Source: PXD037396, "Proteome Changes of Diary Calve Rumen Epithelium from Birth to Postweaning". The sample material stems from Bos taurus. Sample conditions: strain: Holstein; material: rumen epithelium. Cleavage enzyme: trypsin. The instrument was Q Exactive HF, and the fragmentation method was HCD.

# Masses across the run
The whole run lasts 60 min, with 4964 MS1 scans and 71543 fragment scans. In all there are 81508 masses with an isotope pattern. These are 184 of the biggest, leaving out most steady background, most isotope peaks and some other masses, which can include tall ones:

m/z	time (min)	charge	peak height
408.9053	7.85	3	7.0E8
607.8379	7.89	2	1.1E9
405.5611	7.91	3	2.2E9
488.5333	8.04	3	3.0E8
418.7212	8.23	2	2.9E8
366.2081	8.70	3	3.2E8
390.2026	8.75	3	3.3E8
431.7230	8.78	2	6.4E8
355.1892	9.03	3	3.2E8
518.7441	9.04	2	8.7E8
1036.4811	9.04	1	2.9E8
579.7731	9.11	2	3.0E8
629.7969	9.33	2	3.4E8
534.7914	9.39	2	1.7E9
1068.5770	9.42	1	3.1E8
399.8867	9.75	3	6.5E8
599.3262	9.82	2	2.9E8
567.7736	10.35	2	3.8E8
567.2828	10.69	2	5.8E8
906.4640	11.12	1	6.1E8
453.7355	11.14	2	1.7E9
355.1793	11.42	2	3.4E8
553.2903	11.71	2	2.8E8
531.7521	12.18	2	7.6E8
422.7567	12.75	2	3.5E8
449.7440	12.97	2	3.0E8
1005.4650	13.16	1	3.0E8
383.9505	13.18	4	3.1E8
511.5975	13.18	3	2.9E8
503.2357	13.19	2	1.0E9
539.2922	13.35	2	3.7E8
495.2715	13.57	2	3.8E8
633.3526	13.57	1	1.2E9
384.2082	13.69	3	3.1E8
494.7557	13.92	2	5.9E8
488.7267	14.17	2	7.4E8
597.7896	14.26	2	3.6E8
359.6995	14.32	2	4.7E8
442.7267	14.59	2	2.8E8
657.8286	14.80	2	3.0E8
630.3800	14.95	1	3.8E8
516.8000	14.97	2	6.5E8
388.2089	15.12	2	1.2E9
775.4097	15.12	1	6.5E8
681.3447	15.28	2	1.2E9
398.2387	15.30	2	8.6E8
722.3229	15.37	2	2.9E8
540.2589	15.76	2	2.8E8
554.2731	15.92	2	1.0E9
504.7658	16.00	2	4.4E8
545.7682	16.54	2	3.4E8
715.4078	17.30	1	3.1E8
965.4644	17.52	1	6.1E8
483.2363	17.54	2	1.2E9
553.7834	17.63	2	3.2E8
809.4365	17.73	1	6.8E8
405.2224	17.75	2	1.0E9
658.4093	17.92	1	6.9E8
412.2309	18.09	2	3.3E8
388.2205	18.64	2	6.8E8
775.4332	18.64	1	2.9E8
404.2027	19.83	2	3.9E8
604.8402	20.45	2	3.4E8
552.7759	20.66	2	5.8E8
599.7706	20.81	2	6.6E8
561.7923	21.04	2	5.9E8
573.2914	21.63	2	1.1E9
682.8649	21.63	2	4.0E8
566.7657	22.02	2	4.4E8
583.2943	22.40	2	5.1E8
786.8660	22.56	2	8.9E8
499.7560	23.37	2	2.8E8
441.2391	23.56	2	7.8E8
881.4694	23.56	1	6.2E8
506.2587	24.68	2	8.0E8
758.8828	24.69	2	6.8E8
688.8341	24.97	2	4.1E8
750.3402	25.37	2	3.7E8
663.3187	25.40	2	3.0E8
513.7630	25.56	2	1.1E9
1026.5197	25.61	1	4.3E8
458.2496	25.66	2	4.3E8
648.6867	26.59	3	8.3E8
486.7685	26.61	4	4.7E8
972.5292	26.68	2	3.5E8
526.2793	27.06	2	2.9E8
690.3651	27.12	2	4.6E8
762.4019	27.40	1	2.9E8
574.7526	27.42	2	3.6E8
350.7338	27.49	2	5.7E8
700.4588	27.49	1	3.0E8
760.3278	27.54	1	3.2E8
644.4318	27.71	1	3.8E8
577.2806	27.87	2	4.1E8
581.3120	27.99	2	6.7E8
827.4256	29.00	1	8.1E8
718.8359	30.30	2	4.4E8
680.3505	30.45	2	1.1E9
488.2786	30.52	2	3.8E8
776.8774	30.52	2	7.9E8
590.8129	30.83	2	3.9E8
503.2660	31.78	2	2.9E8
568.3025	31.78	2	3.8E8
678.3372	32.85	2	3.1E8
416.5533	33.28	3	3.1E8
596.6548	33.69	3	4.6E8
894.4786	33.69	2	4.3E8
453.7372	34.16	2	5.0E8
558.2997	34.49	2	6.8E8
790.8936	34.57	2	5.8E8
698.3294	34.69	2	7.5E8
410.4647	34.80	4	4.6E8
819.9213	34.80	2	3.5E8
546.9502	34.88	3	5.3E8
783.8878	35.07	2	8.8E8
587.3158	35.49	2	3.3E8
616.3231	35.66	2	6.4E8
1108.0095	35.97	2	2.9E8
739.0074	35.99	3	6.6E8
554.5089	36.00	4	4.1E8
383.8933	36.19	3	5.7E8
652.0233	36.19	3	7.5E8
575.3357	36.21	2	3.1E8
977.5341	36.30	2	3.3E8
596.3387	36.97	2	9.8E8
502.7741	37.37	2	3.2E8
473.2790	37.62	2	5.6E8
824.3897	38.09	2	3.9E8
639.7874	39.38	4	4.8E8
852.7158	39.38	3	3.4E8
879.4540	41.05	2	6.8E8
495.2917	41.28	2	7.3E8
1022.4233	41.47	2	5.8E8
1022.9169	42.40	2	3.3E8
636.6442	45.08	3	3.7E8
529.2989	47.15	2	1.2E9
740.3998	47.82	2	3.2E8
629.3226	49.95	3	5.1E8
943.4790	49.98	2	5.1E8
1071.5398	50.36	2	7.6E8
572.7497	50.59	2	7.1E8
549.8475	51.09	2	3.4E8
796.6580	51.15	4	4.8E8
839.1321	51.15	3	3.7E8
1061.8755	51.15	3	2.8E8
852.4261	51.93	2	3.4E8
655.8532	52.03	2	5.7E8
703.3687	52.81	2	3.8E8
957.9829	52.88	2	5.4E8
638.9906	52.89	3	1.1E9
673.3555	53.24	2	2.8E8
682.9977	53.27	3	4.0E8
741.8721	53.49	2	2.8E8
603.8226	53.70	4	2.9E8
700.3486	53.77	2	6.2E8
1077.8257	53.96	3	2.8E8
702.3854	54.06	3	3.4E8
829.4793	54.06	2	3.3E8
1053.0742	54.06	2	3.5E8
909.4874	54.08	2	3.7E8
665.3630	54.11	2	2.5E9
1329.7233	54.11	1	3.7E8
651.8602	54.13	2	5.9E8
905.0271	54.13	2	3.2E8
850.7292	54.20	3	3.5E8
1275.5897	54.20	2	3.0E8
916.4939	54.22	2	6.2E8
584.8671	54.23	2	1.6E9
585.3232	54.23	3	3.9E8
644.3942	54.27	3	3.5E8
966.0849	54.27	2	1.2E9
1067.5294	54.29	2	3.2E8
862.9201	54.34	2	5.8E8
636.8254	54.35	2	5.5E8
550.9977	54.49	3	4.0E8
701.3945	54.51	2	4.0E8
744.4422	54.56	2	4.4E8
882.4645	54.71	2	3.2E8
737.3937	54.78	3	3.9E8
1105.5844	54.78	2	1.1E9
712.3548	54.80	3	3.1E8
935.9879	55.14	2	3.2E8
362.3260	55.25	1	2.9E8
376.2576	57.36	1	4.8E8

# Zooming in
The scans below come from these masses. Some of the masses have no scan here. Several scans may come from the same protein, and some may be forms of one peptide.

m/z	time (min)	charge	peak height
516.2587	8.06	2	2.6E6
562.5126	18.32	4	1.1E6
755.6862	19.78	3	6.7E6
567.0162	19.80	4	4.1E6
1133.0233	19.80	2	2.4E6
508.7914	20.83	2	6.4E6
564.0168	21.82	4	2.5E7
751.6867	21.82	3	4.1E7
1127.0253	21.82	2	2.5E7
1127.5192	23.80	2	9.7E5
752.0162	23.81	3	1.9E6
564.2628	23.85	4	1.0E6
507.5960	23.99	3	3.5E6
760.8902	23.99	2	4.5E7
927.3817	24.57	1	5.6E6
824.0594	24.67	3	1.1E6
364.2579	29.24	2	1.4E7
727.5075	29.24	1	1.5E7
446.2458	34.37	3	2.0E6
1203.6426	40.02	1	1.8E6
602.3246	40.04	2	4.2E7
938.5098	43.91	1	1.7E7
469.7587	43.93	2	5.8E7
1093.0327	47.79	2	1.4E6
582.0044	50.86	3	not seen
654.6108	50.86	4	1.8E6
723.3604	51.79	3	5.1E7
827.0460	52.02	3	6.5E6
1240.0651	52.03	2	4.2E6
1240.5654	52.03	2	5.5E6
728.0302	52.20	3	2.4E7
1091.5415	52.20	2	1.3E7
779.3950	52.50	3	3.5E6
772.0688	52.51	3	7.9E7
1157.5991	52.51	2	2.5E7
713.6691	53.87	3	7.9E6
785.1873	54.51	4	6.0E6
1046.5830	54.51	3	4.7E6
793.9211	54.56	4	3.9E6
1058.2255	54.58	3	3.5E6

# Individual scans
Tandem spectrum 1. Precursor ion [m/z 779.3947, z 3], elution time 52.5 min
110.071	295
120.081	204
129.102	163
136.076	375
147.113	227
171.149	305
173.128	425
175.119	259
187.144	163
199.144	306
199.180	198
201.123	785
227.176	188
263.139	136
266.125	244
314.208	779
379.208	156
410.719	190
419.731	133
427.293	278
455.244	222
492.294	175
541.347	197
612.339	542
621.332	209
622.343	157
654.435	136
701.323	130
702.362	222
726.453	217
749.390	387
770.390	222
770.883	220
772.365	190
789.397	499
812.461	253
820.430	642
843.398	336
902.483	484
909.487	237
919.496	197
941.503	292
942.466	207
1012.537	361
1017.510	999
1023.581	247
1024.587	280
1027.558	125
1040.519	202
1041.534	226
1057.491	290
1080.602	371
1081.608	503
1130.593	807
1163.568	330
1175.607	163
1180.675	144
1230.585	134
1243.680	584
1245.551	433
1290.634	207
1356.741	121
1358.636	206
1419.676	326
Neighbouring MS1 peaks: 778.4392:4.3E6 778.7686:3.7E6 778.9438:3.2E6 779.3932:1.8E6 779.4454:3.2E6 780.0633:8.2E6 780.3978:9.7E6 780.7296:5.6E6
Labelled peaks: immonium H at 110.071, immonium F at 120.081, y(1)-H2O at 129.102, immonium Y at 136.076, y(1) at 147.113, y(2)-NH3 at 201.123, y(15)^2 at 770.390, y(12) at 1230.585
Ranking:
#1 LNDGHFIPVLGFGTYAPPEAAK, carrying a sodium ion in place of a proton (+21.982 Da) at an undetermined site	very low
#2 M(+15.99)GRPAPQHGARPGPAFRVC(+57.02)TR selected as M+1	very low
More than one sequence is compatible with the scan.

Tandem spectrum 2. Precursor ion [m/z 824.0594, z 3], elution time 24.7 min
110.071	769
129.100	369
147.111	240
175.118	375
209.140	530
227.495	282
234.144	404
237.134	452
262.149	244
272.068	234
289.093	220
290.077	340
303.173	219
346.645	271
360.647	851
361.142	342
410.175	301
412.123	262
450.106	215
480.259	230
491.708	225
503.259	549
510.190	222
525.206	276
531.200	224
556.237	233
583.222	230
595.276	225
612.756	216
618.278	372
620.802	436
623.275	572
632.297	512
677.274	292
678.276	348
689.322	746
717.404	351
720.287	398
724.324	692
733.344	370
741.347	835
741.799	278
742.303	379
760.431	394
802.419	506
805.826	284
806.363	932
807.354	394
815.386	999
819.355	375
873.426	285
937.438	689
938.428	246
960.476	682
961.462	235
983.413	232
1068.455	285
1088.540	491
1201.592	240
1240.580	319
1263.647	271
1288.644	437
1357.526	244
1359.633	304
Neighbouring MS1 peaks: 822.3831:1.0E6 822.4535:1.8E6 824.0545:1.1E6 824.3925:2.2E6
Labelled peaks: immonium H at 110.071, y(1)-H2O at 129.100, y(1) at 147.111, a(2) at 209.140, y(2) at 234.144, b(2) at 237.134, b(6)^2 at 360.647, b(7)^2 at 410.175, b(8)^2 at 491.708, b(5) at 583.222, b(10)^2 at 612.756, b(11)^2 at 677.274, b(6) at 720.287, b(12)^2 at 741.799, b(12)^2+i at 742.303, y(7) at 760.431, b(13)^2 at 805.826, b(7) at 819.355
Ranking:
#1 HVDC(+57.02)AHVYQNEEQVGQ(+0.98)AIRSK selected as M+1	high
#2 HVDC(+57.02)AHVYQNEEQVGQAIRSK selected as M+2	very low
Deamidation and a 13C precursor both add about 1 Da.

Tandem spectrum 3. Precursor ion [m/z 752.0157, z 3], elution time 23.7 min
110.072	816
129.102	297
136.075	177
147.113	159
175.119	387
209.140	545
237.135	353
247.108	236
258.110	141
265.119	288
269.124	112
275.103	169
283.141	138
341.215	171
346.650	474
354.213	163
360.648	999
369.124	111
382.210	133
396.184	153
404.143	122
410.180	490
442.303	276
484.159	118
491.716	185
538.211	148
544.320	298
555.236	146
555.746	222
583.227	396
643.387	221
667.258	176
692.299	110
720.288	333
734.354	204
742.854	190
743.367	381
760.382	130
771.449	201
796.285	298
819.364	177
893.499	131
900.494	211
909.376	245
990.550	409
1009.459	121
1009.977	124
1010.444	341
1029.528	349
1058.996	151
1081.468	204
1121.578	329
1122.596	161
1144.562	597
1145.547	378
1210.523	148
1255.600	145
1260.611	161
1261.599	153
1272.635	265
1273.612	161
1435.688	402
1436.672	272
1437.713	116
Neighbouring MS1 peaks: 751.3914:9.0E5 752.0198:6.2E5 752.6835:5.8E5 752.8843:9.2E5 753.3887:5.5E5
Labelled peaks: immonium H at 110.072, immonium Y at 136.075, y(1) at 175.119, a(2) at 209.140, b(2) at 237.135, EQ internal at 258.110, b(6)^2 at 360.648, b(7)^2 at 410.180, DC(+57.02)AH internal at 484.159, b(8)^2 at 491.716, y(5) at 544.320, a(5) at 555.236, b(9)^2 at 555.746, b(5) at 583.227, y(6) at 643.387, a(6) at 692.299, b(6) at 720.288, y(7) at 771.449, b(7) at 819.364, y(8) at 900.494, y(17)^2 at 1009.459, y(9) at 1029.528, y(18)^2 at 1058.996, y(10) at 1144.562, y(11)-NH3 at 1255.600, y(11) at 1272.635, y(12) at 1435.688
Ranking:
#1 HVDC(+57.02)AHVYQN(+0.98)EEQVGQAIR	very high

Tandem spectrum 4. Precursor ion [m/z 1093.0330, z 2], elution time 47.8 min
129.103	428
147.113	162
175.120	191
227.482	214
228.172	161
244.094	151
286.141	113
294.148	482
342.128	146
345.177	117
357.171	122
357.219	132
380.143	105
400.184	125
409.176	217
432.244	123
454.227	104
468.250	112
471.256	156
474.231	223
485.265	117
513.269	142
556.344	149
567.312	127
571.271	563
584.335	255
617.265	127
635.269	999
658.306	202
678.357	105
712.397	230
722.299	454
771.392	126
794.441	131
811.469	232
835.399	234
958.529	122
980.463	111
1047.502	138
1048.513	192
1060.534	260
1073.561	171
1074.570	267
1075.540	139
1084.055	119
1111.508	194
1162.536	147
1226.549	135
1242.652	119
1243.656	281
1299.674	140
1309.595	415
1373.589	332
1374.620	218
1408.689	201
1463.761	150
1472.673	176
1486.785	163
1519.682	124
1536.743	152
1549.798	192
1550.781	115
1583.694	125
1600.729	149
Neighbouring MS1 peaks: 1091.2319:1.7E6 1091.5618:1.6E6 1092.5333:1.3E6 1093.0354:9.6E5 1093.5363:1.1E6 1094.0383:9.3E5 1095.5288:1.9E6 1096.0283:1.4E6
Labelled peaks: y(1)-H2O at 129.103, y(1) at 147.113, b(2) at 228.172, EN internal at 244.094, y(2) at 294.148, PED internal at 342.128, y(3)-CH4SO at 345.177, b(3) at 357.219, y(3) at 409.176, b(4)-NH3 at 454.227, b(4) at 471.256, a(5) at 556.344, b(5)-NH3 at 567.312, y(5)-CH4SO at 571.271, b(5) at 584.335, y(5)-H2O at 617.265, y(5) at 635.269, y(6)-CH4SO at 658.306, b(6) at 712.397, y(6) at 722.299, y(7)-CH4SO at 771.392, b(7)-NH3 at 794.441, b(7) at 811.469, y(7) at 835.399, b(8) at 958.529, y(9)-CH4SO at 1047.502, y(9)-CH4SO+i at 1048.513, parent-CH4SO^2 at 1060.534, b(9) at 1073.561, b(9)+i at 1074.570, y(9) at 1111.508, y(10) at 1226.549, y(11)-CH4SO at 1309.595, y(11) at 1373.589, y(12) at 1472.673, b(13) at 1549.798, y(13)-NH3 at 1583.694, y(13) at 1600.729
Ranking:
#1 VKENIQVFDFELSPEDM(+15.99)K selected as M+1	very high

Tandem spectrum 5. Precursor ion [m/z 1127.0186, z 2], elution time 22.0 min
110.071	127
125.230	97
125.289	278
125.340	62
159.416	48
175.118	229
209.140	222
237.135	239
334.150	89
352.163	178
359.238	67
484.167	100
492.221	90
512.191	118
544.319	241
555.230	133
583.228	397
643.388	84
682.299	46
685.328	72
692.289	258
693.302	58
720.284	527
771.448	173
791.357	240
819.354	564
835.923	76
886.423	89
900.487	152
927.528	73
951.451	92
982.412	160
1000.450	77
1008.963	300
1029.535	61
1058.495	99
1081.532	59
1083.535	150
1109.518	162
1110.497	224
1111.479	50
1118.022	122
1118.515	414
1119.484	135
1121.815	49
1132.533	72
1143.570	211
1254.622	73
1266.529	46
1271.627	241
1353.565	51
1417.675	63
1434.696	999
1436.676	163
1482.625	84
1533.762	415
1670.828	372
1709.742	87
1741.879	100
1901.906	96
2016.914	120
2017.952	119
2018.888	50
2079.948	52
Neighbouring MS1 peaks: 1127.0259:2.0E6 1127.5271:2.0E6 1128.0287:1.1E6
Relative to scan 3, the neutral mass is about 1.00 Da lighter. Shared peaks include that scan's b(6), b(7), y(1), y(5), y(6), y(7), y(8) and y(9). Moved by the same mass, divided by the ion's charge: scan 3's y(10) to 1143.570, y(11) to 1271.627, y(12) to 1434.696, y(17)^2 to 1008.963, y(18)^2 to 1058.495.
Labelled peaks: immonium H at 110.071, y(1) at 175.118, a(2) at 209.140, b(2) at 237.135, b(3)-H2O at 334.150, b(3) at 352.163, y(3) at 359.238, b(4) at 512.191, y(5) at 544.319, a(5) at 555.230, b(5) at 583.228, y(6) at 643.388, a(6) at 692.289, b(6) at 720.284, y(7) at 771.448, a(7) at 791.357, b(7) at 819.354, y(14)^2 at 835.923, y(8) at 900.487, y(16)^2 at 951.451, b(8) at 982.412, y(17)-NH3^2 at 1000.450, y(17)^2 at 1008.963, y(9) at 1029.535, y(18)^2 at 1058.495, b(9) at 1110.497, parent-H2O^2 at 1118.022, parent-NH3^2 at 1118.515, y(10) at 1143.570, y(11)-NH3 at 1254.622, y(11) at 1271.627, b(11) at 1353.565, y(12)-NH3 at 1417.675, y(12) at 1434.696, b(12) at 1482.625, y(13) at 1533.762, y(14) at 1670.828, b(14) at 1709.742, y(15) at 1741.879, y(16) at 1901.906, y(17) at 2016.914
Ranking:
#1 HVDC(+57.02)AHVYQNEEQVGQAIR	high

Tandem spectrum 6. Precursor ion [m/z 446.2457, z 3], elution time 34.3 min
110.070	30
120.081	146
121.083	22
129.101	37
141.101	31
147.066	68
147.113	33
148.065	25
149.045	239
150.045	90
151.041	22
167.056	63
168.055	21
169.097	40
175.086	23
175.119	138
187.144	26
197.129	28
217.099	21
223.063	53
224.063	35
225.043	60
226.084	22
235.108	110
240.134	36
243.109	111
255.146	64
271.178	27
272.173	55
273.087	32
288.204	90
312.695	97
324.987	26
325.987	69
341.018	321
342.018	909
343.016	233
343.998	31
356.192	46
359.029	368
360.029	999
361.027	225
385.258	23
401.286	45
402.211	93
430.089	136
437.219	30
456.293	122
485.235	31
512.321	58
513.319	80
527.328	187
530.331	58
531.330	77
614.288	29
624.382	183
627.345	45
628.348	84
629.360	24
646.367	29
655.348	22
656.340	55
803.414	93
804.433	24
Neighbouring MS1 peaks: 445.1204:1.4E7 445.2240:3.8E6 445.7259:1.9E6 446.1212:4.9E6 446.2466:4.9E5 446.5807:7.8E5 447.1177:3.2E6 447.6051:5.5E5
Labelled peaks: y(1) at 175.119, b(2)-NH3 at 226.084, b(2) at 243.109, y(2)-NH3 at 255.146, y(2) at 272.173, y(6)^2 at 312.695, b(3) at 356.192, y(3) at 385.258, y(4) at 456.293, b(4) at 485.235, y(5) at 527.328, y(6) at 624.382
Ranking:
#1 NQLEEVPAALPR	very high

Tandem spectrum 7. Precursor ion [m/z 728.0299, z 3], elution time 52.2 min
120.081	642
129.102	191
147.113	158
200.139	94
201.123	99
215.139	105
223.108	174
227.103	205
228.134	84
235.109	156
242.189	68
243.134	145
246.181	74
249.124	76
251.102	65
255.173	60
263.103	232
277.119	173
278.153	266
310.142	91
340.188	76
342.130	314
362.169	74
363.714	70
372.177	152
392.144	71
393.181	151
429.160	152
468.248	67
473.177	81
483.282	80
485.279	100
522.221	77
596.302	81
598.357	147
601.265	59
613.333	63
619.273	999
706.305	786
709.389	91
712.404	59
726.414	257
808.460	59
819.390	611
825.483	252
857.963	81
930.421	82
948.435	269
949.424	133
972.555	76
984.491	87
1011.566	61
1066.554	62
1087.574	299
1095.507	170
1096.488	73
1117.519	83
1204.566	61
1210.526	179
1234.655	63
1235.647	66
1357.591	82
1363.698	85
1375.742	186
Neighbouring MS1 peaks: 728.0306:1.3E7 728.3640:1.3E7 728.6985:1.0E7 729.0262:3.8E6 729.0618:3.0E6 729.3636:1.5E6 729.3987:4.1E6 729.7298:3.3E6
Labelled peaks: immonium F at 120.081, y(1)-H2O at 129.102, y(1) at 147.113, NI-CO internal at 200.139, LS internal at 201.123, EL-CO internal at 215.139, PE internal at 227.103, NI internal at 228.134, FD-CO internal at 235.109, b(2) at 242.189, EL internal at 243.134, FE-CO internal at 249.124, FD internal at 263.103, FE internal at 277.119, y(2) at 278.153, y(5)^2 at 310.142, PED internal at 342.130, VFD internal at 362.169, b(6)^2 at 363.714, DFE internal at 392.144, y(3) at 393.181, SPED internal at 429.160, b(4)-NH3 at 468.248, b(4) at 485.279, y(4) at 522.221, b(5) at 598.357, y(5)-H2O at 601.265, y(5) at 619.273, y(6) at 706.305, b(6)-NH3 at 709.389, b(6) at 726.414, b(7)-NH3 at 808.460, y(7) at 819.390, b(7) at 825.483, y(8)-H2O at 930.421, y(8) at 948.435, b(8) at 972.555, b(9) at 1087.574, y(9) at 1095.507, y(10) at 1210.526, b(10) at 1234.655, y(11) at 1357.591, b(11) at 1363.698
Ranking:
#1 IKENIQVFDFELSPEDMK	very high

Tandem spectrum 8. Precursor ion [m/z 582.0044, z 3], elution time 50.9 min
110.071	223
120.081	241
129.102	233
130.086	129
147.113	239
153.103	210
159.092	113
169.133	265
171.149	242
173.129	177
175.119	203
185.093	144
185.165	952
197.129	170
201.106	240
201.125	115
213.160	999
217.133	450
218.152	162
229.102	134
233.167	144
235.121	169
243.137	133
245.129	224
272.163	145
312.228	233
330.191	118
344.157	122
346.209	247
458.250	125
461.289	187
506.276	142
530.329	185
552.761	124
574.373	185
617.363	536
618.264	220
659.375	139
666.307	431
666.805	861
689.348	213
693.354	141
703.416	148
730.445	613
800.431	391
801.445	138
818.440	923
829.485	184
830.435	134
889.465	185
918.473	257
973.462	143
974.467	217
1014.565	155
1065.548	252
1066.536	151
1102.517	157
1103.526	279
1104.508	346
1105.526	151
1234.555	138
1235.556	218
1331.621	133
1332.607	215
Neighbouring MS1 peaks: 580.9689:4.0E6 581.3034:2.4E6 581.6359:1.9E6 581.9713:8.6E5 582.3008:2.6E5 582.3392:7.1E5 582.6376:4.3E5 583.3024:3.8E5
Labelled peaks: immonium H at 110.071, y(1)-H2O at 129.102, y(1)-NH3 at 130.086, y(1) at 147.113, b(2) at 235.121, LSA internal at 272.163, b(3)-H2O at 330.191, y(3) at 346.209, b(8)^2 at 458.250, b(4) at 461.289, y(5) at 530.329, b(5) at 574.373, y(6) at 617.363, b(6) at 703.416, y(7) at 730.445, b(7)-H2O at 800.431, b(7) at 818.440, b(9) at 1014.565
Ranking:
#1 HPILLEDPVLSAIAQK	high

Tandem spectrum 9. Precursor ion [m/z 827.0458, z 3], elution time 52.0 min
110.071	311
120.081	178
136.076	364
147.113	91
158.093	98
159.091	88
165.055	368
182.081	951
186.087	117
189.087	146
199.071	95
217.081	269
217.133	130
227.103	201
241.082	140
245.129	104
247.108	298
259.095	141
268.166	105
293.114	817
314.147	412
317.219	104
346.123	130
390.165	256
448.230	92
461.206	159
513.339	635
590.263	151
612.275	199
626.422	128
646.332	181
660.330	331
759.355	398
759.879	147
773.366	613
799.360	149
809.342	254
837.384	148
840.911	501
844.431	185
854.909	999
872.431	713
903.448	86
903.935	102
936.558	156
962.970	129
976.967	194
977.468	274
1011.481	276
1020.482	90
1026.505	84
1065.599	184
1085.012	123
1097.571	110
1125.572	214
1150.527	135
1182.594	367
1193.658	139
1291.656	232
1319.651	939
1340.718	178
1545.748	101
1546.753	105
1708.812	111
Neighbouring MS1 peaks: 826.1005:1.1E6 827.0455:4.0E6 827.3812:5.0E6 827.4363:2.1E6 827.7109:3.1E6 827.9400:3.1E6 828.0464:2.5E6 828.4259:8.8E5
Labelled peaks: immonium H at 110.071, immonium F at 120.081, immonium Y at 136.076, y(1) at 182.081, SE-CO internal at 189.087, SE-H2O internal at 199.071, SE internal at 217.081, PF-CO internal at 217.133, PE internal at 227.103, PF internal at 245.129, LPG internal at 268.166, y(2)-H2O at 293.114, SEE internal at 346.123, PEY internal at 390.165, PGVGH internal at 448.230, PFSE internal at 461.206, b(4) at 612.275, b(11)^2 at 660.330, a(6) at 844.431, b(14)^2 at 854.909, b(6) at 872.431, b(16)^2 at 976.967, b(16)^2+i at 977.468, b(17)-H2O^2 at 1011.481, b(17)^2 at 1020.482, b(8) at 1026.505, b(18)^2 at 1085.012, a(9) at 1097.571, b(9) at 1125.572, b(10) at 1182.594, a(11) at 1291.656, b(11) at 1319.651, b(13) at 1545.748, b(13)+i at 1546.753, b(14) at 1708.812
Ranking:
#1 RYYEFLPGVGHPEYPFSEEY	very high
Probable co-eluting peptide: NAQFQEYFIPVAVK/2 at m/z 827.44, with y(1) at 147.113, b(2) at 186.087, b(3) at 314.147, y(3) at 317.219, y(5) at 513.339, y(6) at 626.422, y(8) at 936.558, y(9) at 1065.599, y(10) at 1193.658, y(11) at 1340.718

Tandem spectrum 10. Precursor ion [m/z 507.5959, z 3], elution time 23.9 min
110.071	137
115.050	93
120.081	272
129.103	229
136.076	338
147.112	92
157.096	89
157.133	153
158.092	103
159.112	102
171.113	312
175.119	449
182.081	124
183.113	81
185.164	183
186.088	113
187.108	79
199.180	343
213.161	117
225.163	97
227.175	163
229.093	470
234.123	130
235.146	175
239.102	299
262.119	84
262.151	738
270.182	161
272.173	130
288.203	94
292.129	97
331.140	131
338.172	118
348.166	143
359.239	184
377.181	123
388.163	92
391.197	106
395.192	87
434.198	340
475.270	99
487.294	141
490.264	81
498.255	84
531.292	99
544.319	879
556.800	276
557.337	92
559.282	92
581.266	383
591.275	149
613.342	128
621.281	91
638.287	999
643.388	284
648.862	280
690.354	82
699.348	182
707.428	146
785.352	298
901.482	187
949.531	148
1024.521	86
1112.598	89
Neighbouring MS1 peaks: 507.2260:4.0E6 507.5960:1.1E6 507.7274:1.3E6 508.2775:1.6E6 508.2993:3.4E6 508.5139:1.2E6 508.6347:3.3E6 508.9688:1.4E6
Labelled peaks: immonium Y at 136.076, y(1)-NH3 at 158.092, y(1) at 175.119, a(2) at 235.146, y(2) at 288.203, y(3) at 359.239, b(3) at 391.197, y(4) at 487.294, y(5) at 544.319, b(5) at 621.281, y(6) at 643.388
Ranking:
#1 VYQTEEQVGQAIR	very high
Probable co-eluting peptide: GGNFGFGDSR/2 at m/z 507.22, with b(2) at 115.050, b(3) at 229.093, y(2) at 262.151, y(4) at 434.198, y(5) at 581.266, y(6) at 638.287, y(7) at 785.352

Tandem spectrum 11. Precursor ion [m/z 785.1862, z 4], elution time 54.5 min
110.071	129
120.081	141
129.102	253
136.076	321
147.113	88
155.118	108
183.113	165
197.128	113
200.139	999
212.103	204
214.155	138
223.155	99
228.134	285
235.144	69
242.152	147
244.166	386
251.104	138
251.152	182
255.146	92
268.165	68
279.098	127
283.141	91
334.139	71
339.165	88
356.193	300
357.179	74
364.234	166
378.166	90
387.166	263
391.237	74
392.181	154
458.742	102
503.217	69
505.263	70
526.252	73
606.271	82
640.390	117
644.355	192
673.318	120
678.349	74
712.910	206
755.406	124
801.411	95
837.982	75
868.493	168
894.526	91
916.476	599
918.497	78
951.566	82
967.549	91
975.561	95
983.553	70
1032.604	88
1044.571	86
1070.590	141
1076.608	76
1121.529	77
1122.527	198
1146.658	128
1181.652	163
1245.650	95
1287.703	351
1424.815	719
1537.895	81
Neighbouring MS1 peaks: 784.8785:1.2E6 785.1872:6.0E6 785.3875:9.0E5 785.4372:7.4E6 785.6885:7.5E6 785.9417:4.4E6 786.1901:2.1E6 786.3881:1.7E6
Labelled peaks: immonium H at 110.071, immonium F at 120.081, y(1)-H2O at 129.102, immonium Y at 136.076, y(1) at 147.113, PV internal at 197.128, a(2) at 200.139, LQ-CO internal at 214.155, IH-CO internal at 223.155, b(2) at 228.134, LQ internal at 242.152, y(2) at 244.166, DY-CO internal at 251.104, IH internal at 251.152, PVA internal at 268.165, DY internal at 279.098, b(3)-NH3 at 339.165, b(3) at 356.193, QLD internal at 357.179, IIH internal at 364.234, DYV internal at 378.166, y(3) at 391.237, LDY internal at 392.181, y(8)^2 at 458.742, DLYI internal at 505.263, PGEEL internal at 526.252, PGEELF internal at 673.318, y(13)^2 at 712.910, y(7)-H2O at 801.411, y(15)^2 at 837.982, y(16)^2 at 894.526, y(8) at 916.476, y(18)^2 at 1032.604, y(9) at 1044.571, y(20)^2 at 1146.658, y(13) at 1424.815, y(14) at 1537.895
Ranking:
#1 NLQLDYVDLYIIHIPVALKPGEELFPK	very high

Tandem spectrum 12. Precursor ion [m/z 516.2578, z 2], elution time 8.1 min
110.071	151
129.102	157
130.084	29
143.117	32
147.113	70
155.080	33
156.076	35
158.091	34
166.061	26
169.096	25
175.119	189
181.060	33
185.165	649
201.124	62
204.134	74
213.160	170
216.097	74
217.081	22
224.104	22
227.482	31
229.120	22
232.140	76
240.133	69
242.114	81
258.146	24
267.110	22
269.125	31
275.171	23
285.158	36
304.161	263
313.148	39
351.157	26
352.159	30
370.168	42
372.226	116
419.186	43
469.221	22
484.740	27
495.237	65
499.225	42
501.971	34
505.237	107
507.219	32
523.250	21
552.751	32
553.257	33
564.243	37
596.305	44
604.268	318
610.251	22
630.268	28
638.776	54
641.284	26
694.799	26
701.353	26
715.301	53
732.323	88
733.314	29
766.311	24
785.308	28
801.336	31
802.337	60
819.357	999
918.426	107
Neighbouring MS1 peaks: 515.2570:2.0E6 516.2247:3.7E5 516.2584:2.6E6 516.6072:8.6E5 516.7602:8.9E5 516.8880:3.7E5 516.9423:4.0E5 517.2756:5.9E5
Labelled peaks: y(1)-NH3 at 158.091, y(1) at 175.119, a(2) at 185.165, b(2) at 213.160, SQ internal at 216.097, y(2) at 304.161, y(3) at 419.186, b(6)-NH3 at 596.305, y(5) at 604.268, y(6)-NH3 at 715.301, y(6) at 732.323, y(7)-NH3 at 802.337, y(7) at 819.357, y(8) at 918.426
Ranking:
#1 LVSQGQDER	very high

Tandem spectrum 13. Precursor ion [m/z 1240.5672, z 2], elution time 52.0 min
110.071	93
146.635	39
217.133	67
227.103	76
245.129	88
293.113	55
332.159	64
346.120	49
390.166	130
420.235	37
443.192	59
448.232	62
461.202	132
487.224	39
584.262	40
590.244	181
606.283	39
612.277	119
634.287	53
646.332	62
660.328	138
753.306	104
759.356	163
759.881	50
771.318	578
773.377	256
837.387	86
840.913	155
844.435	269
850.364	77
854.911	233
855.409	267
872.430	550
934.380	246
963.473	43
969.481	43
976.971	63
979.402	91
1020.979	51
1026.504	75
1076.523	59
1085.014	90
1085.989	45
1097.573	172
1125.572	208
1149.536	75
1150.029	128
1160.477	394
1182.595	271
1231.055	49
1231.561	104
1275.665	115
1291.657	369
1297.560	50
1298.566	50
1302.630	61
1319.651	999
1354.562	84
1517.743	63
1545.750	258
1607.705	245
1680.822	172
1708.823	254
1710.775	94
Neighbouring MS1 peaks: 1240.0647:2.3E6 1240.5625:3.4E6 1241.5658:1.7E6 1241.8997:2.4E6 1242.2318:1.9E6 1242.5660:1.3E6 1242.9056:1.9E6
Labelled peaks: immonium H at 110.071, PF-CO internal at 217.133, PE internal at 227.103, PF internal at 245.129, y(2)-H2O at 293.113, PFS internal at 332.159, PEY internal at 390.166, PGVGH internal at 448.232, PFSE internal at 461.202, PFSEE internal at 590.244, b(4) at 612.277, PEYPF internal at 634.287, b(11)^2 at 660.328, y(6)-H2O at 753.306, y(6) at 771.318, b(13)^2 at 773.377, a(6) at 844.435, b(14)^2 at 854.911, b(6)-NH3 at 855.409, b(6) at 872.430, y(7) at 934.380, b(7) at 969.481, b(16)^2 at 976.971, b(8) at 1026.504, b(18)^2 at 1085.014, a(9) at 1097.573, b(9) at 1125.572, b(19)^2 at 1149.536, b(19)^2+i at 1150.029, y(9) at 1160.477, b(10) at 1182.595, parent-H2O^2 at 1231.055, parent-NH3^2 at 1231.561, a(11) at 1291.657, b(11)-NH3 at 1302.630, b(11) at 1319.651, y(11) at 1354.562, b(13) at 1545.750, y(14) at 1607.705, a(14) at 1680.822, b(14) at 1708.823
Ranking:
#1 RYYEFLPGVGHPEYPFSEEY selected as M+1	very high

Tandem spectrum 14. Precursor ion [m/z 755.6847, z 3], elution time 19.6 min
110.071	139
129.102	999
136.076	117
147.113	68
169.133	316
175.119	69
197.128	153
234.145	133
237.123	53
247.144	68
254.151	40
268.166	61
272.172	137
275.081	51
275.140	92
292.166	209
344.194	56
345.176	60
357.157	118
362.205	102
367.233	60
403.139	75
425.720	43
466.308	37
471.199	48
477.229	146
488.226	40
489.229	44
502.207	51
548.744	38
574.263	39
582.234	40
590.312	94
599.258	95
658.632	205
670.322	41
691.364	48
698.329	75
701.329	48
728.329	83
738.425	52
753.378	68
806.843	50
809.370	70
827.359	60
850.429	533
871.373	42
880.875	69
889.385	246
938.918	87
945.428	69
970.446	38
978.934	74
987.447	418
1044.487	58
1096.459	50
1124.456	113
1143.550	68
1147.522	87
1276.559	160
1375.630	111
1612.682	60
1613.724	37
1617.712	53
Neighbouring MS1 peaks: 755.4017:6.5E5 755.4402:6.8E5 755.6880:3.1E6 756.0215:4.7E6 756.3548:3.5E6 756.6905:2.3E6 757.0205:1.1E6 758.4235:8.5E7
Labelled peaks: immonium H at 110.071, y(1)-H2O at 129.102, immonium Y at 136.076, y(1) at 147.113, PV-CO internal at 169.133, PV internal at 197.128, y(2) at 234.145, C(+57.02)N internal at 275.081, b(2)-NH3 at 275.140, b(2) at 292.166, y(3)-H2O at 344.194, y(3)-NH3 at 345.176, PVC(+57.02) internal at 357.157, y(3) at 362.205, C(+57.02)NQ internal at 403.139, y(7)^2 at 425.720, PVC(+57.02)N internal at 471.199, y(4) at 477.229, VC(+57.02)NQ internal at 502.207, y(9)^2 at 574.263, y(5) at 590.312, PVC(+57.02)NQ internal at 599.258, y(16)^3 at 658.632, PVC(+57.02)NQV internal at 698.329, y(17)^3 at 701.329, y(6) at 753.378, y(13)^2 at 809.370, y(7) at 850.429, y(14)-NH3^2 at 880.875, y(14)^2 at 889.385, y(15)^2 at 938.918, y(16)-NH3^2 at 978.934, y(16)^2 at 987.447, y(9) at 1147.522, y(10) at 1276.559, y(11) at 1375.630
Ranking:
#1 YKPVC(+57.02)NQVEC(+57.02)HPYLN(+0.98)QSK	very high

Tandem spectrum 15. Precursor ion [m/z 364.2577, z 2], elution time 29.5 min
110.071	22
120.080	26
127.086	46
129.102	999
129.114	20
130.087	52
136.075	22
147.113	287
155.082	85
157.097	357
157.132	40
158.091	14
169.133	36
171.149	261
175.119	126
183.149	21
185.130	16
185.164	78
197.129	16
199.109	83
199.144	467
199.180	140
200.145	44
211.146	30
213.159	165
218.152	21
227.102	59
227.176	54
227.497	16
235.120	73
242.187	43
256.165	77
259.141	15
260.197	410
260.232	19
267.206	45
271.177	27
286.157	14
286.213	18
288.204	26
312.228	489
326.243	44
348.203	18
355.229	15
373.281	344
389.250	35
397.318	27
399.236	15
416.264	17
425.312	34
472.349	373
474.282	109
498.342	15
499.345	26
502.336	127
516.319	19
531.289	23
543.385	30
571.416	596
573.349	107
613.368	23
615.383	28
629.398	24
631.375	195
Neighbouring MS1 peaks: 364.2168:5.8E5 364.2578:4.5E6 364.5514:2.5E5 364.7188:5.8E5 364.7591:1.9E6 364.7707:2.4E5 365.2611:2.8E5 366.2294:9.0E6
Labelled peaks: a(2) at 129.102, y(1)-NH3 at 130.087, y(1) at 147.113, b(2) at 157.097, VV-CO internal at 171.149, VL-CO internal at 185.164, VV internal at 199.144, LI-CO internal at 199.180, VL internal at 213.159, LI internal at 227.176, y(2)-H2O at 242.187, b(3) at 256.165, y(2) at 260.197, y(5)^2 at 286.213, VVL internal at 312.228, VLI internal at 326.243, y(3) at 373.281, VVLI internal at 425.312, y(4) at 472.349, y(5) at 571.416
Ranking:
#1 GVVVLIK	very high

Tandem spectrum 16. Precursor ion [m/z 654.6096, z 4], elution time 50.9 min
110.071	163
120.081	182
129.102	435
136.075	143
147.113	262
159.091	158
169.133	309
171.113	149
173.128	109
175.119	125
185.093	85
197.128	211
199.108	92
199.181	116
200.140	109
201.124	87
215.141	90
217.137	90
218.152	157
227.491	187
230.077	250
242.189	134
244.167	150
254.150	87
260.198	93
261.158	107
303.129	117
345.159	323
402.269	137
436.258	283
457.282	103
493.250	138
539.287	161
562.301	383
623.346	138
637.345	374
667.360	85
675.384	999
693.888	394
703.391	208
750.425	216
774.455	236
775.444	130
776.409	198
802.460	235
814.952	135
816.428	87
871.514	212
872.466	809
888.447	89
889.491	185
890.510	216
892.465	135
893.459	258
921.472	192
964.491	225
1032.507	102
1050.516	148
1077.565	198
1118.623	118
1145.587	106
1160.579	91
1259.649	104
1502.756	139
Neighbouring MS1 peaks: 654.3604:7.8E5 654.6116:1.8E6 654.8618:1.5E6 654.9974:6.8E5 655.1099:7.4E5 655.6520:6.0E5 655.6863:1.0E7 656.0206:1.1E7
Labelled peaks: immonium H at 110.071, y(1)-H2O at 129.102, y(1) at 147.113, immonium W at 159.091, PV-CO internal at 169.133, PV internal at 197.128, y(2)-H2O at 200.140, y(2)-NH3 at 201.124, y(2) at 218.152, b(2) at 242.189, LC(+57.02)A internal at 345.159, y(4) at 402.269, y(8)^2 at 436.258, b(9)^2 at 539.287, y(5) at 562.301, b(11)^2 at 637.345, y(6) at 675.384, b(12)^2 at 693.888, b(13)^2 at 750.425, y(7) at 774.455, b(14)^2 at 814.952, y(8) at 871.514, b(15)^2 at 872.466, b(9) at 1077.565
Ranking:
#1 IKGWVNQNHPVLLEDPVLC(+57.02)AIAK selected as M+1	very high

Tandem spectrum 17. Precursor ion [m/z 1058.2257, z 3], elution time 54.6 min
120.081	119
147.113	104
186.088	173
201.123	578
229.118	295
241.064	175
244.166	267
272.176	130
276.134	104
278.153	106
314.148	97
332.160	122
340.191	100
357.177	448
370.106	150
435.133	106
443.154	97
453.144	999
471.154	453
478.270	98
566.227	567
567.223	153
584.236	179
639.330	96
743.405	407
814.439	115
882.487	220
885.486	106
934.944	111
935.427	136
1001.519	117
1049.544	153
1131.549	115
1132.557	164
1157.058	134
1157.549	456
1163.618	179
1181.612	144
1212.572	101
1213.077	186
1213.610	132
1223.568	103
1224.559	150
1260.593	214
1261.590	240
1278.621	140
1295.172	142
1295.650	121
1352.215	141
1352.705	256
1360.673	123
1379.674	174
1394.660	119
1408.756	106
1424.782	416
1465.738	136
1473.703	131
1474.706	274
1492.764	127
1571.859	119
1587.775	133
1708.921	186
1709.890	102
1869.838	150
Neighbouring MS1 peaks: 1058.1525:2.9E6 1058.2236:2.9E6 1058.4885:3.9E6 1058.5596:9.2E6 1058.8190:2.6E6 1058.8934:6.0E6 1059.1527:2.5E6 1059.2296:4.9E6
Labelled peaks: immonium F at 120.081, y(1) at 147.113, a(2) at 201.123, b(2) at 229.118, y(2) at 244.166, b(3) at 357.177, y(8) at 882.487, y(20)^2 at 1163.618, y(23)^2 at 1352.215, y(23)^2+i at 1352.705, y(24)^2 at 1408.756, y(13) at 1424.782, y(14) at 1571.859, y(15) at 1708.921
Ranking:
#1 DLQLDYVDLYLIHFPVSMKPGEELLPK	high

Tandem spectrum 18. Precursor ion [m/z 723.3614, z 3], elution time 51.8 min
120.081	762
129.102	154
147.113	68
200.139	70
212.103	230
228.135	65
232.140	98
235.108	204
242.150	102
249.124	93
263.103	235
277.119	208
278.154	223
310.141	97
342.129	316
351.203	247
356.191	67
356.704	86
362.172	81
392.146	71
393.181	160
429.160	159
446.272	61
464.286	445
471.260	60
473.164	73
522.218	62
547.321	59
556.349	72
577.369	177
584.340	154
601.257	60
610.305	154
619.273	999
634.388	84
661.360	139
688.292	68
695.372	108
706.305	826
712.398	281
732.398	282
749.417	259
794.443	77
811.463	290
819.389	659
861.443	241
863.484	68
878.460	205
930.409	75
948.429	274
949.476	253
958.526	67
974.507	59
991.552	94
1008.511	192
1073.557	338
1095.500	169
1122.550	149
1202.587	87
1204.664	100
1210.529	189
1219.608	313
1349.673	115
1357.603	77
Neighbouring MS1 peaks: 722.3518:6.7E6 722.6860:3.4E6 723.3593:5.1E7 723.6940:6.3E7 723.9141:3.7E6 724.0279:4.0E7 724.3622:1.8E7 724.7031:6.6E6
Labelled peaks: immonium F at 120.081, y(1)-H2O at 129.102, y(1) at 147.113, NI-CO internal at 200.139, NI internal at 228.135, FD-CO internal at 235.108, IQ internal at 242.150, FE-CO internal at 249.124, FD internal at 263.103, FE internal at 277.119, y(2) at 278.154, y(5)^2 at 310.141, PED internal at 342.129, NIQ internal at 356.191, b(6)^2 at 356.704, VFD internal at 362.172, DFE internal at 392.146, y(3) at 393.181, SPED internal at 429.160, b(4) at 471.260, y(4) at 522.218, b(5) at 584.340, y(5)-H2O at 601.257, y(5) at 619.273, y(6)-H2O at 688.292, b(6)-NH3 at 695.372, y(6) at 706.305, b(6) at 712.398, b(7)-NH3 at 794.443, b(7) at 811.463, y(7) at 819.389, y(8)-H2O at 930.409, y(8) at 948.429, b(8) at 958.526, b(9) at 1073.557, y(9) at 1095.500, y(10) at 1210.529, b(11) at 1349.673, y(11) at 1357.603
Ranking:
#1 VKENIQVFDFELSPEDMK	very high

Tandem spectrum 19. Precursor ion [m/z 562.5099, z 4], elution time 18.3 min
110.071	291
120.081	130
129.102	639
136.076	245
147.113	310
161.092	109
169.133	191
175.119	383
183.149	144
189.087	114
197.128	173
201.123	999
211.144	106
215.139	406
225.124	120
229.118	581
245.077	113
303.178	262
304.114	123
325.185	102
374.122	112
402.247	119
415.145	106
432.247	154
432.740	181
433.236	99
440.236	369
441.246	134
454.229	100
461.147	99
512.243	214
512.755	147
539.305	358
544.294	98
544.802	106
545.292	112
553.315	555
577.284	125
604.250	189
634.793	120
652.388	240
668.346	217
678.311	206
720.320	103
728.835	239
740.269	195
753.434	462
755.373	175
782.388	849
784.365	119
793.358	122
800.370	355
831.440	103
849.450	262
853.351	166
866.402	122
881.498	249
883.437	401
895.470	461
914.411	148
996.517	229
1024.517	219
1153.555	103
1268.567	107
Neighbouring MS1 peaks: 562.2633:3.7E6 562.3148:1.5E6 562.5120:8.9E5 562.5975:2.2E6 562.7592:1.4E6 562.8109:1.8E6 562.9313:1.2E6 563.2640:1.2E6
Labelled peaks: immonium H at 110.071, y(1)-H2O at 129.102, immonium Y at 136.076, y(1) at 147.113, y(13)^2 at 800.370, y(7)-H2O at 831.440, y(7) at 849.450
Ranking:
#1 YKPVC(+57.02)N(-17.03)QVEC(+57.02)HPYLNQSK	very low
#2 YKPVC(+57.02)NQ(-17.03)VEC(+57.02)HPYLNQSK	very low
Positional isomers that this scan does not fully resolve.

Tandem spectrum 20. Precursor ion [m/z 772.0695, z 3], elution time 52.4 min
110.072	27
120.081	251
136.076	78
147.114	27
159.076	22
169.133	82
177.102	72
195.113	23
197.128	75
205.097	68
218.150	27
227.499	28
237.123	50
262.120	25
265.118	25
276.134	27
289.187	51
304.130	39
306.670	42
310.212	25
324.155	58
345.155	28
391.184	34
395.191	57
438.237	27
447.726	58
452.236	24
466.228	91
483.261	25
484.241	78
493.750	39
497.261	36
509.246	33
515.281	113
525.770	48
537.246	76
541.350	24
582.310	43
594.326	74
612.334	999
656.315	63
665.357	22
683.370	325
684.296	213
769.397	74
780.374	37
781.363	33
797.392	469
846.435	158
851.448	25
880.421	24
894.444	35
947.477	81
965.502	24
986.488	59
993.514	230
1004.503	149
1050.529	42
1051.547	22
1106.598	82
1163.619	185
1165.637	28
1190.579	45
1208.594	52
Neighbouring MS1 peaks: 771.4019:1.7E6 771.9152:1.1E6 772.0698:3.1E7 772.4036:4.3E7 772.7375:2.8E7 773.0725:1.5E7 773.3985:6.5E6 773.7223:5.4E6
Labelled peaks: immonium H at 110.072, immonium F at 120.081, immonium Y at 136.076, y(1) at 147.114, GT internal at 159.076, PV-CO internal at 169.133, GF-CO internal at 177.102, PP internal at 195.113, PV internal at 197.128, GF internal at 205.097, y(2) at 218.150, TY-CO internal at 237.123, GFG internal at 262.120, TY internal at 265.118, y(3) at 289.187, y(6)^2 at 306.670, IPV internal at 310.212, PPE internal at 324.155, APPE internal at 395.191, b(8)^2 at 447.726, PPEAA internal at 466.228, y(10)-H2O^2 at 493.750, b(9)^2 at 497.261, a(5) at 509.246, y(5) at 515.281, b(5) at 537.246, b(11)^2 at 582.310, y(6)-H2O at 594.326, y(6) at 612.334, y(7)-H2O at 665.357, y(7) at 683.370, a(7) at 769.397, b(7)-NH3 at 780.374, b(7) at 797.392, y(8) at 846.435, b(8) at 894.444, y(9) at 947.477, y(10)-H2O at 986.488, b(9) at 993.514, y(10) at 1004.503, b(10) at 1106.598, b(11) at 1163.619, y(12)-H2O at 1190.579, y(12) at 1208.594
Ranking:
#1 LNDGHFIPVLGFGTYAPPEAAK	very high

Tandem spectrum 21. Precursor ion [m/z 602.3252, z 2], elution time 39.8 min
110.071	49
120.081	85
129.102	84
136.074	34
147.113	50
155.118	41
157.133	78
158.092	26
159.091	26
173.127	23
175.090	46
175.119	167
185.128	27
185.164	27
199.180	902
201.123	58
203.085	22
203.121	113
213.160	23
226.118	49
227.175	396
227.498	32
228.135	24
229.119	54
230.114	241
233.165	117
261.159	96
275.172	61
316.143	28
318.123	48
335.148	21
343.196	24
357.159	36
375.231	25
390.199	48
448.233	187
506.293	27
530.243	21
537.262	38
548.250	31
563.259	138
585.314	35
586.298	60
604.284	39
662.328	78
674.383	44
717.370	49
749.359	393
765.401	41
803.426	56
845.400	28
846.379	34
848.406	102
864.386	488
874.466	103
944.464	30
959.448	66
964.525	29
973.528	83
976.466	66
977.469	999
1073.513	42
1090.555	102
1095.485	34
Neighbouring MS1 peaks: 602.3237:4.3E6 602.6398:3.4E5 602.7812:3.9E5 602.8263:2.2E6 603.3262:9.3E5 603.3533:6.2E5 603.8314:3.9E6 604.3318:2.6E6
Labelled peaks: y(1)-NH3 at 158.092, y(1) at 175.119, a(2) at 199.180, LD-CO internal at 201.123, b(2) at 227.175, LD internal at 229.119, y(2)-NH3 at 318.123, y(2) at 335.148, y(3) at 448.233, y(9)-NH3^2 at 537.262, y(4) at 563.259, y(5) at 662.328, y(6) at 749.359, y(7)-H2O at 846.379, y(7) at 864.386, y(8) at 977.469, y(9) at 1090.555
Ranking:
#1 IILDSVDLC(+57.02)R	very high
Probable co-eluting peptide: VMVAEALDISR/2 at m/z 602.32, with y(3) at 375.231, y(6) at 674.383, y(7) at 803.426, y(8) at 874.466, y(9) at 973.528

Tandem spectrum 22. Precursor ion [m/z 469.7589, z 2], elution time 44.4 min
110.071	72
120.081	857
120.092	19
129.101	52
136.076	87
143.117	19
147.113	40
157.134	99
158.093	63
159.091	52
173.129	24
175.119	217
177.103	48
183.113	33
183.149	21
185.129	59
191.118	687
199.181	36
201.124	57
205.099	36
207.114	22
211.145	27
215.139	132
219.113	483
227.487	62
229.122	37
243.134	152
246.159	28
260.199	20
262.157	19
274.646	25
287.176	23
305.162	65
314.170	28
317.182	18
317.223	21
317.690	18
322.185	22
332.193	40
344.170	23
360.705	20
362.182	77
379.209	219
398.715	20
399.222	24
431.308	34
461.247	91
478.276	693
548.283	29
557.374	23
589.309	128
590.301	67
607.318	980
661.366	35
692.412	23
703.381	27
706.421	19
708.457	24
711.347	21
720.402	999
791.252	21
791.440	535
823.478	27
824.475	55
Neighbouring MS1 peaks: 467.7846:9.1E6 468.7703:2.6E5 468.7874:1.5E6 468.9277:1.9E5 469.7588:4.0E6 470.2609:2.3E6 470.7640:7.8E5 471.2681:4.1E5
Labelled peaks: immonium F at 120.081, AI-CO internal at 157.134, y(1)-NH3 at 158.093, y(1) at 175.119, GF-CO internal at 177.103, AI internal at 185.129, a(2) at 191.118, GF internal at 205.099, IE-CO internal at 215.139, b(2) at 219.113, IE internal at 243.134, y(2)-NH3 at 305.162, AIE internal at 314.170, y(2) at 322.185, b(3) at 332.193, y(6)^2 at 360.705, y(3)-NH3 at 362.182, y(3) at 379.209, IEVG internal at 399.222, y(4) at 478.276, y(5)-H2O at 589.309, y(5) at 607.318, y(6)-NH3 at 703.381, y(6) at 720.402, y(7) at 791.440
Ranking:
#1 FAIEVGFR	very high

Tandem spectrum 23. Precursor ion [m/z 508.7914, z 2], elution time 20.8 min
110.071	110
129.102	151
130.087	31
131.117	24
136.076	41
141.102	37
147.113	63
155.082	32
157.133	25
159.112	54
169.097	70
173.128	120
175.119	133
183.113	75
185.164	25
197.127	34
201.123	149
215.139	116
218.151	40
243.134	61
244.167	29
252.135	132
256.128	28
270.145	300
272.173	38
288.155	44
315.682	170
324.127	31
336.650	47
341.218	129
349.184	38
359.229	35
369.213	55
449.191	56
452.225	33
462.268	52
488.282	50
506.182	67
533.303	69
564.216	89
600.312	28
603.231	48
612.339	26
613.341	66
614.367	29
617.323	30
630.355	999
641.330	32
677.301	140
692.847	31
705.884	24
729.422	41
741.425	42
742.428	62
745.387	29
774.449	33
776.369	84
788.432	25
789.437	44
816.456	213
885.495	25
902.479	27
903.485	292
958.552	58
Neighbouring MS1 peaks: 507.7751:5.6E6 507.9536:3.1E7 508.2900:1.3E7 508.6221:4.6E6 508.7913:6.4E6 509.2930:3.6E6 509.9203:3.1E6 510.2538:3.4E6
Labelled peaks: PA-CO internal at 141.102, PA internal at 169.097, a(2) at 173.128, y(1) at 175.119, b(2)-H2O at 183.113, VP internal at 197.127, b(2) at 201.123, b(3)-H2O at 270.145, b(3) at 288.155, y(6)^2 at 315.682, y(3) at 349.184, b(4)-H2O at 369.213, y(4) at 462.268, y(5) at 533.303, y(6)-H2O at 612.339, y(6) at 630.355, y(7) at 729.422, y(8) at 816.456, y(9) at 903.485
Ranking:
#1 ISSVPAISSR	very high

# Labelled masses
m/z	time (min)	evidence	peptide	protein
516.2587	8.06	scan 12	LVSQGQDER	TMEM40
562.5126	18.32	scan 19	YKPVC(+57.02)N(-17.03)QVEC(+57.02)HPYLNQSK (only a guess)	NADP-dependent oxidoreductase domain-containing protein (A0ABI0NIP5), if the peptide is right
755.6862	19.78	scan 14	YKPVC(+57.02)NQVEC(+57.02)HPYLN(+0.98)QSK	NADP-dependent oxidoreductase domain-containing protein (A0ABI0NIP5)
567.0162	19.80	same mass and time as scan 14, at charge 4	YKPVC(+57.02)NQVEC(+57.02)HPYLN(+0.98)QSK	NADP-dependent oxidoreductase domain-containing protein (A0ABI0NIP5)
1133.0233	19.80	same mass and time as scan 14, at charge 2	YKPVC(+57.02)NQVEC(+57.02)HPYLN(+0.98)QSK	NADP-dependent oxidoreductase domain-containing protein (A0ABI0NIP5)
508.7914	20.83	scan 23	ISSVPAISSR	PRELP
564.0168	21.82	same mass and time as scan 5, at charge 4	HVDC(+57.02)AHVYQNEEQVGQAIR	NADP-dependent oxidoreductase domain-containing protein (A0ABI0NIP5)
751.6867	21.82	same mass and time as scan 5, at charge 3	HVDC(+57.02)AHVYQNEEQVGQAIR	NADP-dependent oxidoreductase domain-containing protein (A0ABI0NIP5)
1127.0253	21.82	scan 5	HVDC(+57.02)AHVYQNEEQVGQAIR	NADP-dependent oxidoreductase domain-containing protein (A0ABI0NIP5)
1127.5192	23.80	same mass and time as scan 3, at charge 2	HVDC(+57.02)AHVYQN(+0.98)EEQVGQAIR	NADP-dependent oxidoreductase domain-containing protein (A0ABI0NIP5)
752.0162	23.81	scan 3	HVDC(+57.02)AHVYQN(+0.98)EEQVGQAIR	NADP-dependent oxidoreductase domain-containing protein (A0ABI0NIP5)
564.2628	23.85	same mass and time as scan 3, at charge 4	HVDC(+57.02)AHVYQN(+0.98)EEQVGQAIR	NADP-dependent oxidoreductase domain-containing protein (A0ABI0NIP5)
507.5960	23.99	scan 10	VYQTEEQVGQAIR	a variant or close relative of NADP-dependent oxidoreductase domain-containing protein (A0ABI0NIP5)
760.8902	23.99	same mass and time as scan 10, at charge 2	VYQTEEQVGQAIR	a variant or close relative of NADP-dependent oxidoreductase domain-containing protein (A0ABI0NIP5)
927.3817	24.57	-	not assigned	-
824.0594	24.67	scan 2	HVDC(+57.02)AHVYQNEEQVGQ(+0.98)AIRSK selected as M+1	NADP-dependent oxidoreductase domain-containing protein (A0ABI0NIP5)
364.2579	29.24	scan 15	GVVVLIK	a variant or close relative of NADP-dependent oxidoreductase domain-containing protein (A0ABI0NIP5)
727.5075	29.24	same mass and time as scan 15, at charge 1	GVVVLIK	a variant or close relative of NADP-dependent oxidoreductase domain-containing protein (A0ABI0NIP5)
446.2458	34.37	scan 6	NQLEEVPAALPR	PRELP
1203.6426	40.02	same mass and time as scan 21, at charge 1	IILDSVDLC(+57.02)R	a variant or close relative of NADP-dependent oxidoreductase domain-containing protein (A0ABI0NIP5)
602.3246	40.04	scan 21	IILDSVDLC(+57.02)R	a variant or close relative of NADP-dependent oxidoreductase domain-containing protein (A0ABI0NIP5)
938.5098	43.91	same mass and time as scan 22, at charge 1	FAIEVGFR	NADP-dependent oxidoreductase domain-containing protein (A0ABI0NIP5)
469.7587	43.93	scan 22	FAIEVGFR	NADP-dependent oxidoreductase domain-containing protein (A0ABI0NIP5)
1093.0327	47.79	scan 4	VKENIQVFDFELSPEDM(+15.99)K selected as M+1	NADP-dependent oxidoreductase domain-containing protein (A0ABI0NIP5)
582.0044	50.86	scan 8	HPILLEDPVLSAIAQK	NADP-dependent oxidoreductase domain-containing protein (A0ABI0NIP5)
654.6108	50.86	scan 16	IKGWVNQNHPVLLEDPVLC(+57.02)AIAK selected as M+1	a variant or close relative of NADP-dependent oxidoreductase domain-containing protein (A0ABI0NIP5)
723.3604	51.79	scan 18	VKENIQVFDFELSPEDMK	NADP-dependent oxidoreductase domain-containing protein (A0ABI0NIP5)
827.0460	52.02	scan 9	RYYEFLPGVGHPEYPFSEEY	NADP-dependent oxidoreductase domain-containing protein (A0ABI0NIP5)
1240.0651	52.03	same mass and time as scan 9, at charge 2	RYYEFLPGVGHPEYPFSEEY	NADP-dependent oxidoreductase domain-containing protein (A0ABI0NIP5)
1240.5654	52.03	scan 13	RYYEFLPGVGHPEYPFSEEY selected as M+1	NADP-dependent oxidoreductase domain-containing protein (A0ABI0NIP5)
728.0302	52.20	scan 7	IKENIQVFDFELSPEDMK	a variant or close relative of NADP-dependent oxidoreductase domain-containing protein (A0ABI0NIP5)
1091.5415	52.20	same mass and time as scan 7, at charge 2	IKENIQVFDFELSPEDMK	a variant or close relative of NADP-dependent oxidoreductase domain-containing protein (A0ABI0NIP5)
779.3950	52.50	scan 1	LNDGHFIPVLGFGTYAPPEAAK + a sodium ion in place of a proton (+21.982 Da) (site open) (only a guess)	NADP-dependent oxidoreductase domain-containing protein (A0ABI0NIP5), if the peptide is right
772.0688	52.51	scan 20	LNDGHFIPVLGFGTYAPPEAAK	NADP-dependent oxidoreductase domain-containing protein (A0ABI0NIP5)
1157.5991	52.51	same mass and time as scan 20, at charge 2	LNDGHFIPVLGFGTYAPPEAAK	NADP-dependent oxidoreductase domain-containing protein (A0ABI0NIP5)
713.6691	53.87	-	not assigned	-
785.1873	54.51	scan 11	NLQLDYVDLYIIHIPVALKPGEELFPK	NADP-dependent oxidoreductase domain-containing protein (A0ABI0NIP5)
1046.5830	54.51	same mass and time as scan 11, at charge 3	NLQLDYVDLYIIHIPVALKPGEELFPK	NADP-dependent oxidoreductase domain-containing protein (A0ABI0NIP5)
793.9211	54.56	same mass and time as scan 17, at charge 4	DLQLDYVDLYLIHFPVSMKPGEELLPK	a variant or close relative of NADP-dependent oxidoreductase domain-containing protein (A0ABI0NIP5)
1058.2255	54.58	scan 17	DLQLDYVDLYLIHFPVSMKPGEELLPK	a variant or close relative of NADP-dependent oxidoreductase domain-containing protein (A0ABI0NIP5)

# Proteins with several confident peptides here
- Scans 2, 3, 4, 5, 7, 8, 9, 10, 11, 13, 14, 15, 16, 17, 18, 20, 21 and 22: 15 peptides of NADP-dependent oxidoreductase domain-containing protein (LOC538060, A0ABI0NIP5) or of its close relatives. Scans 1 and 19 may belong here too.
- Scans 6 and 23: 2 peptides of Prolargin (PRELP, Q9GKN8). These scans cover residues 159-170 and 302-311 of its 381 residues.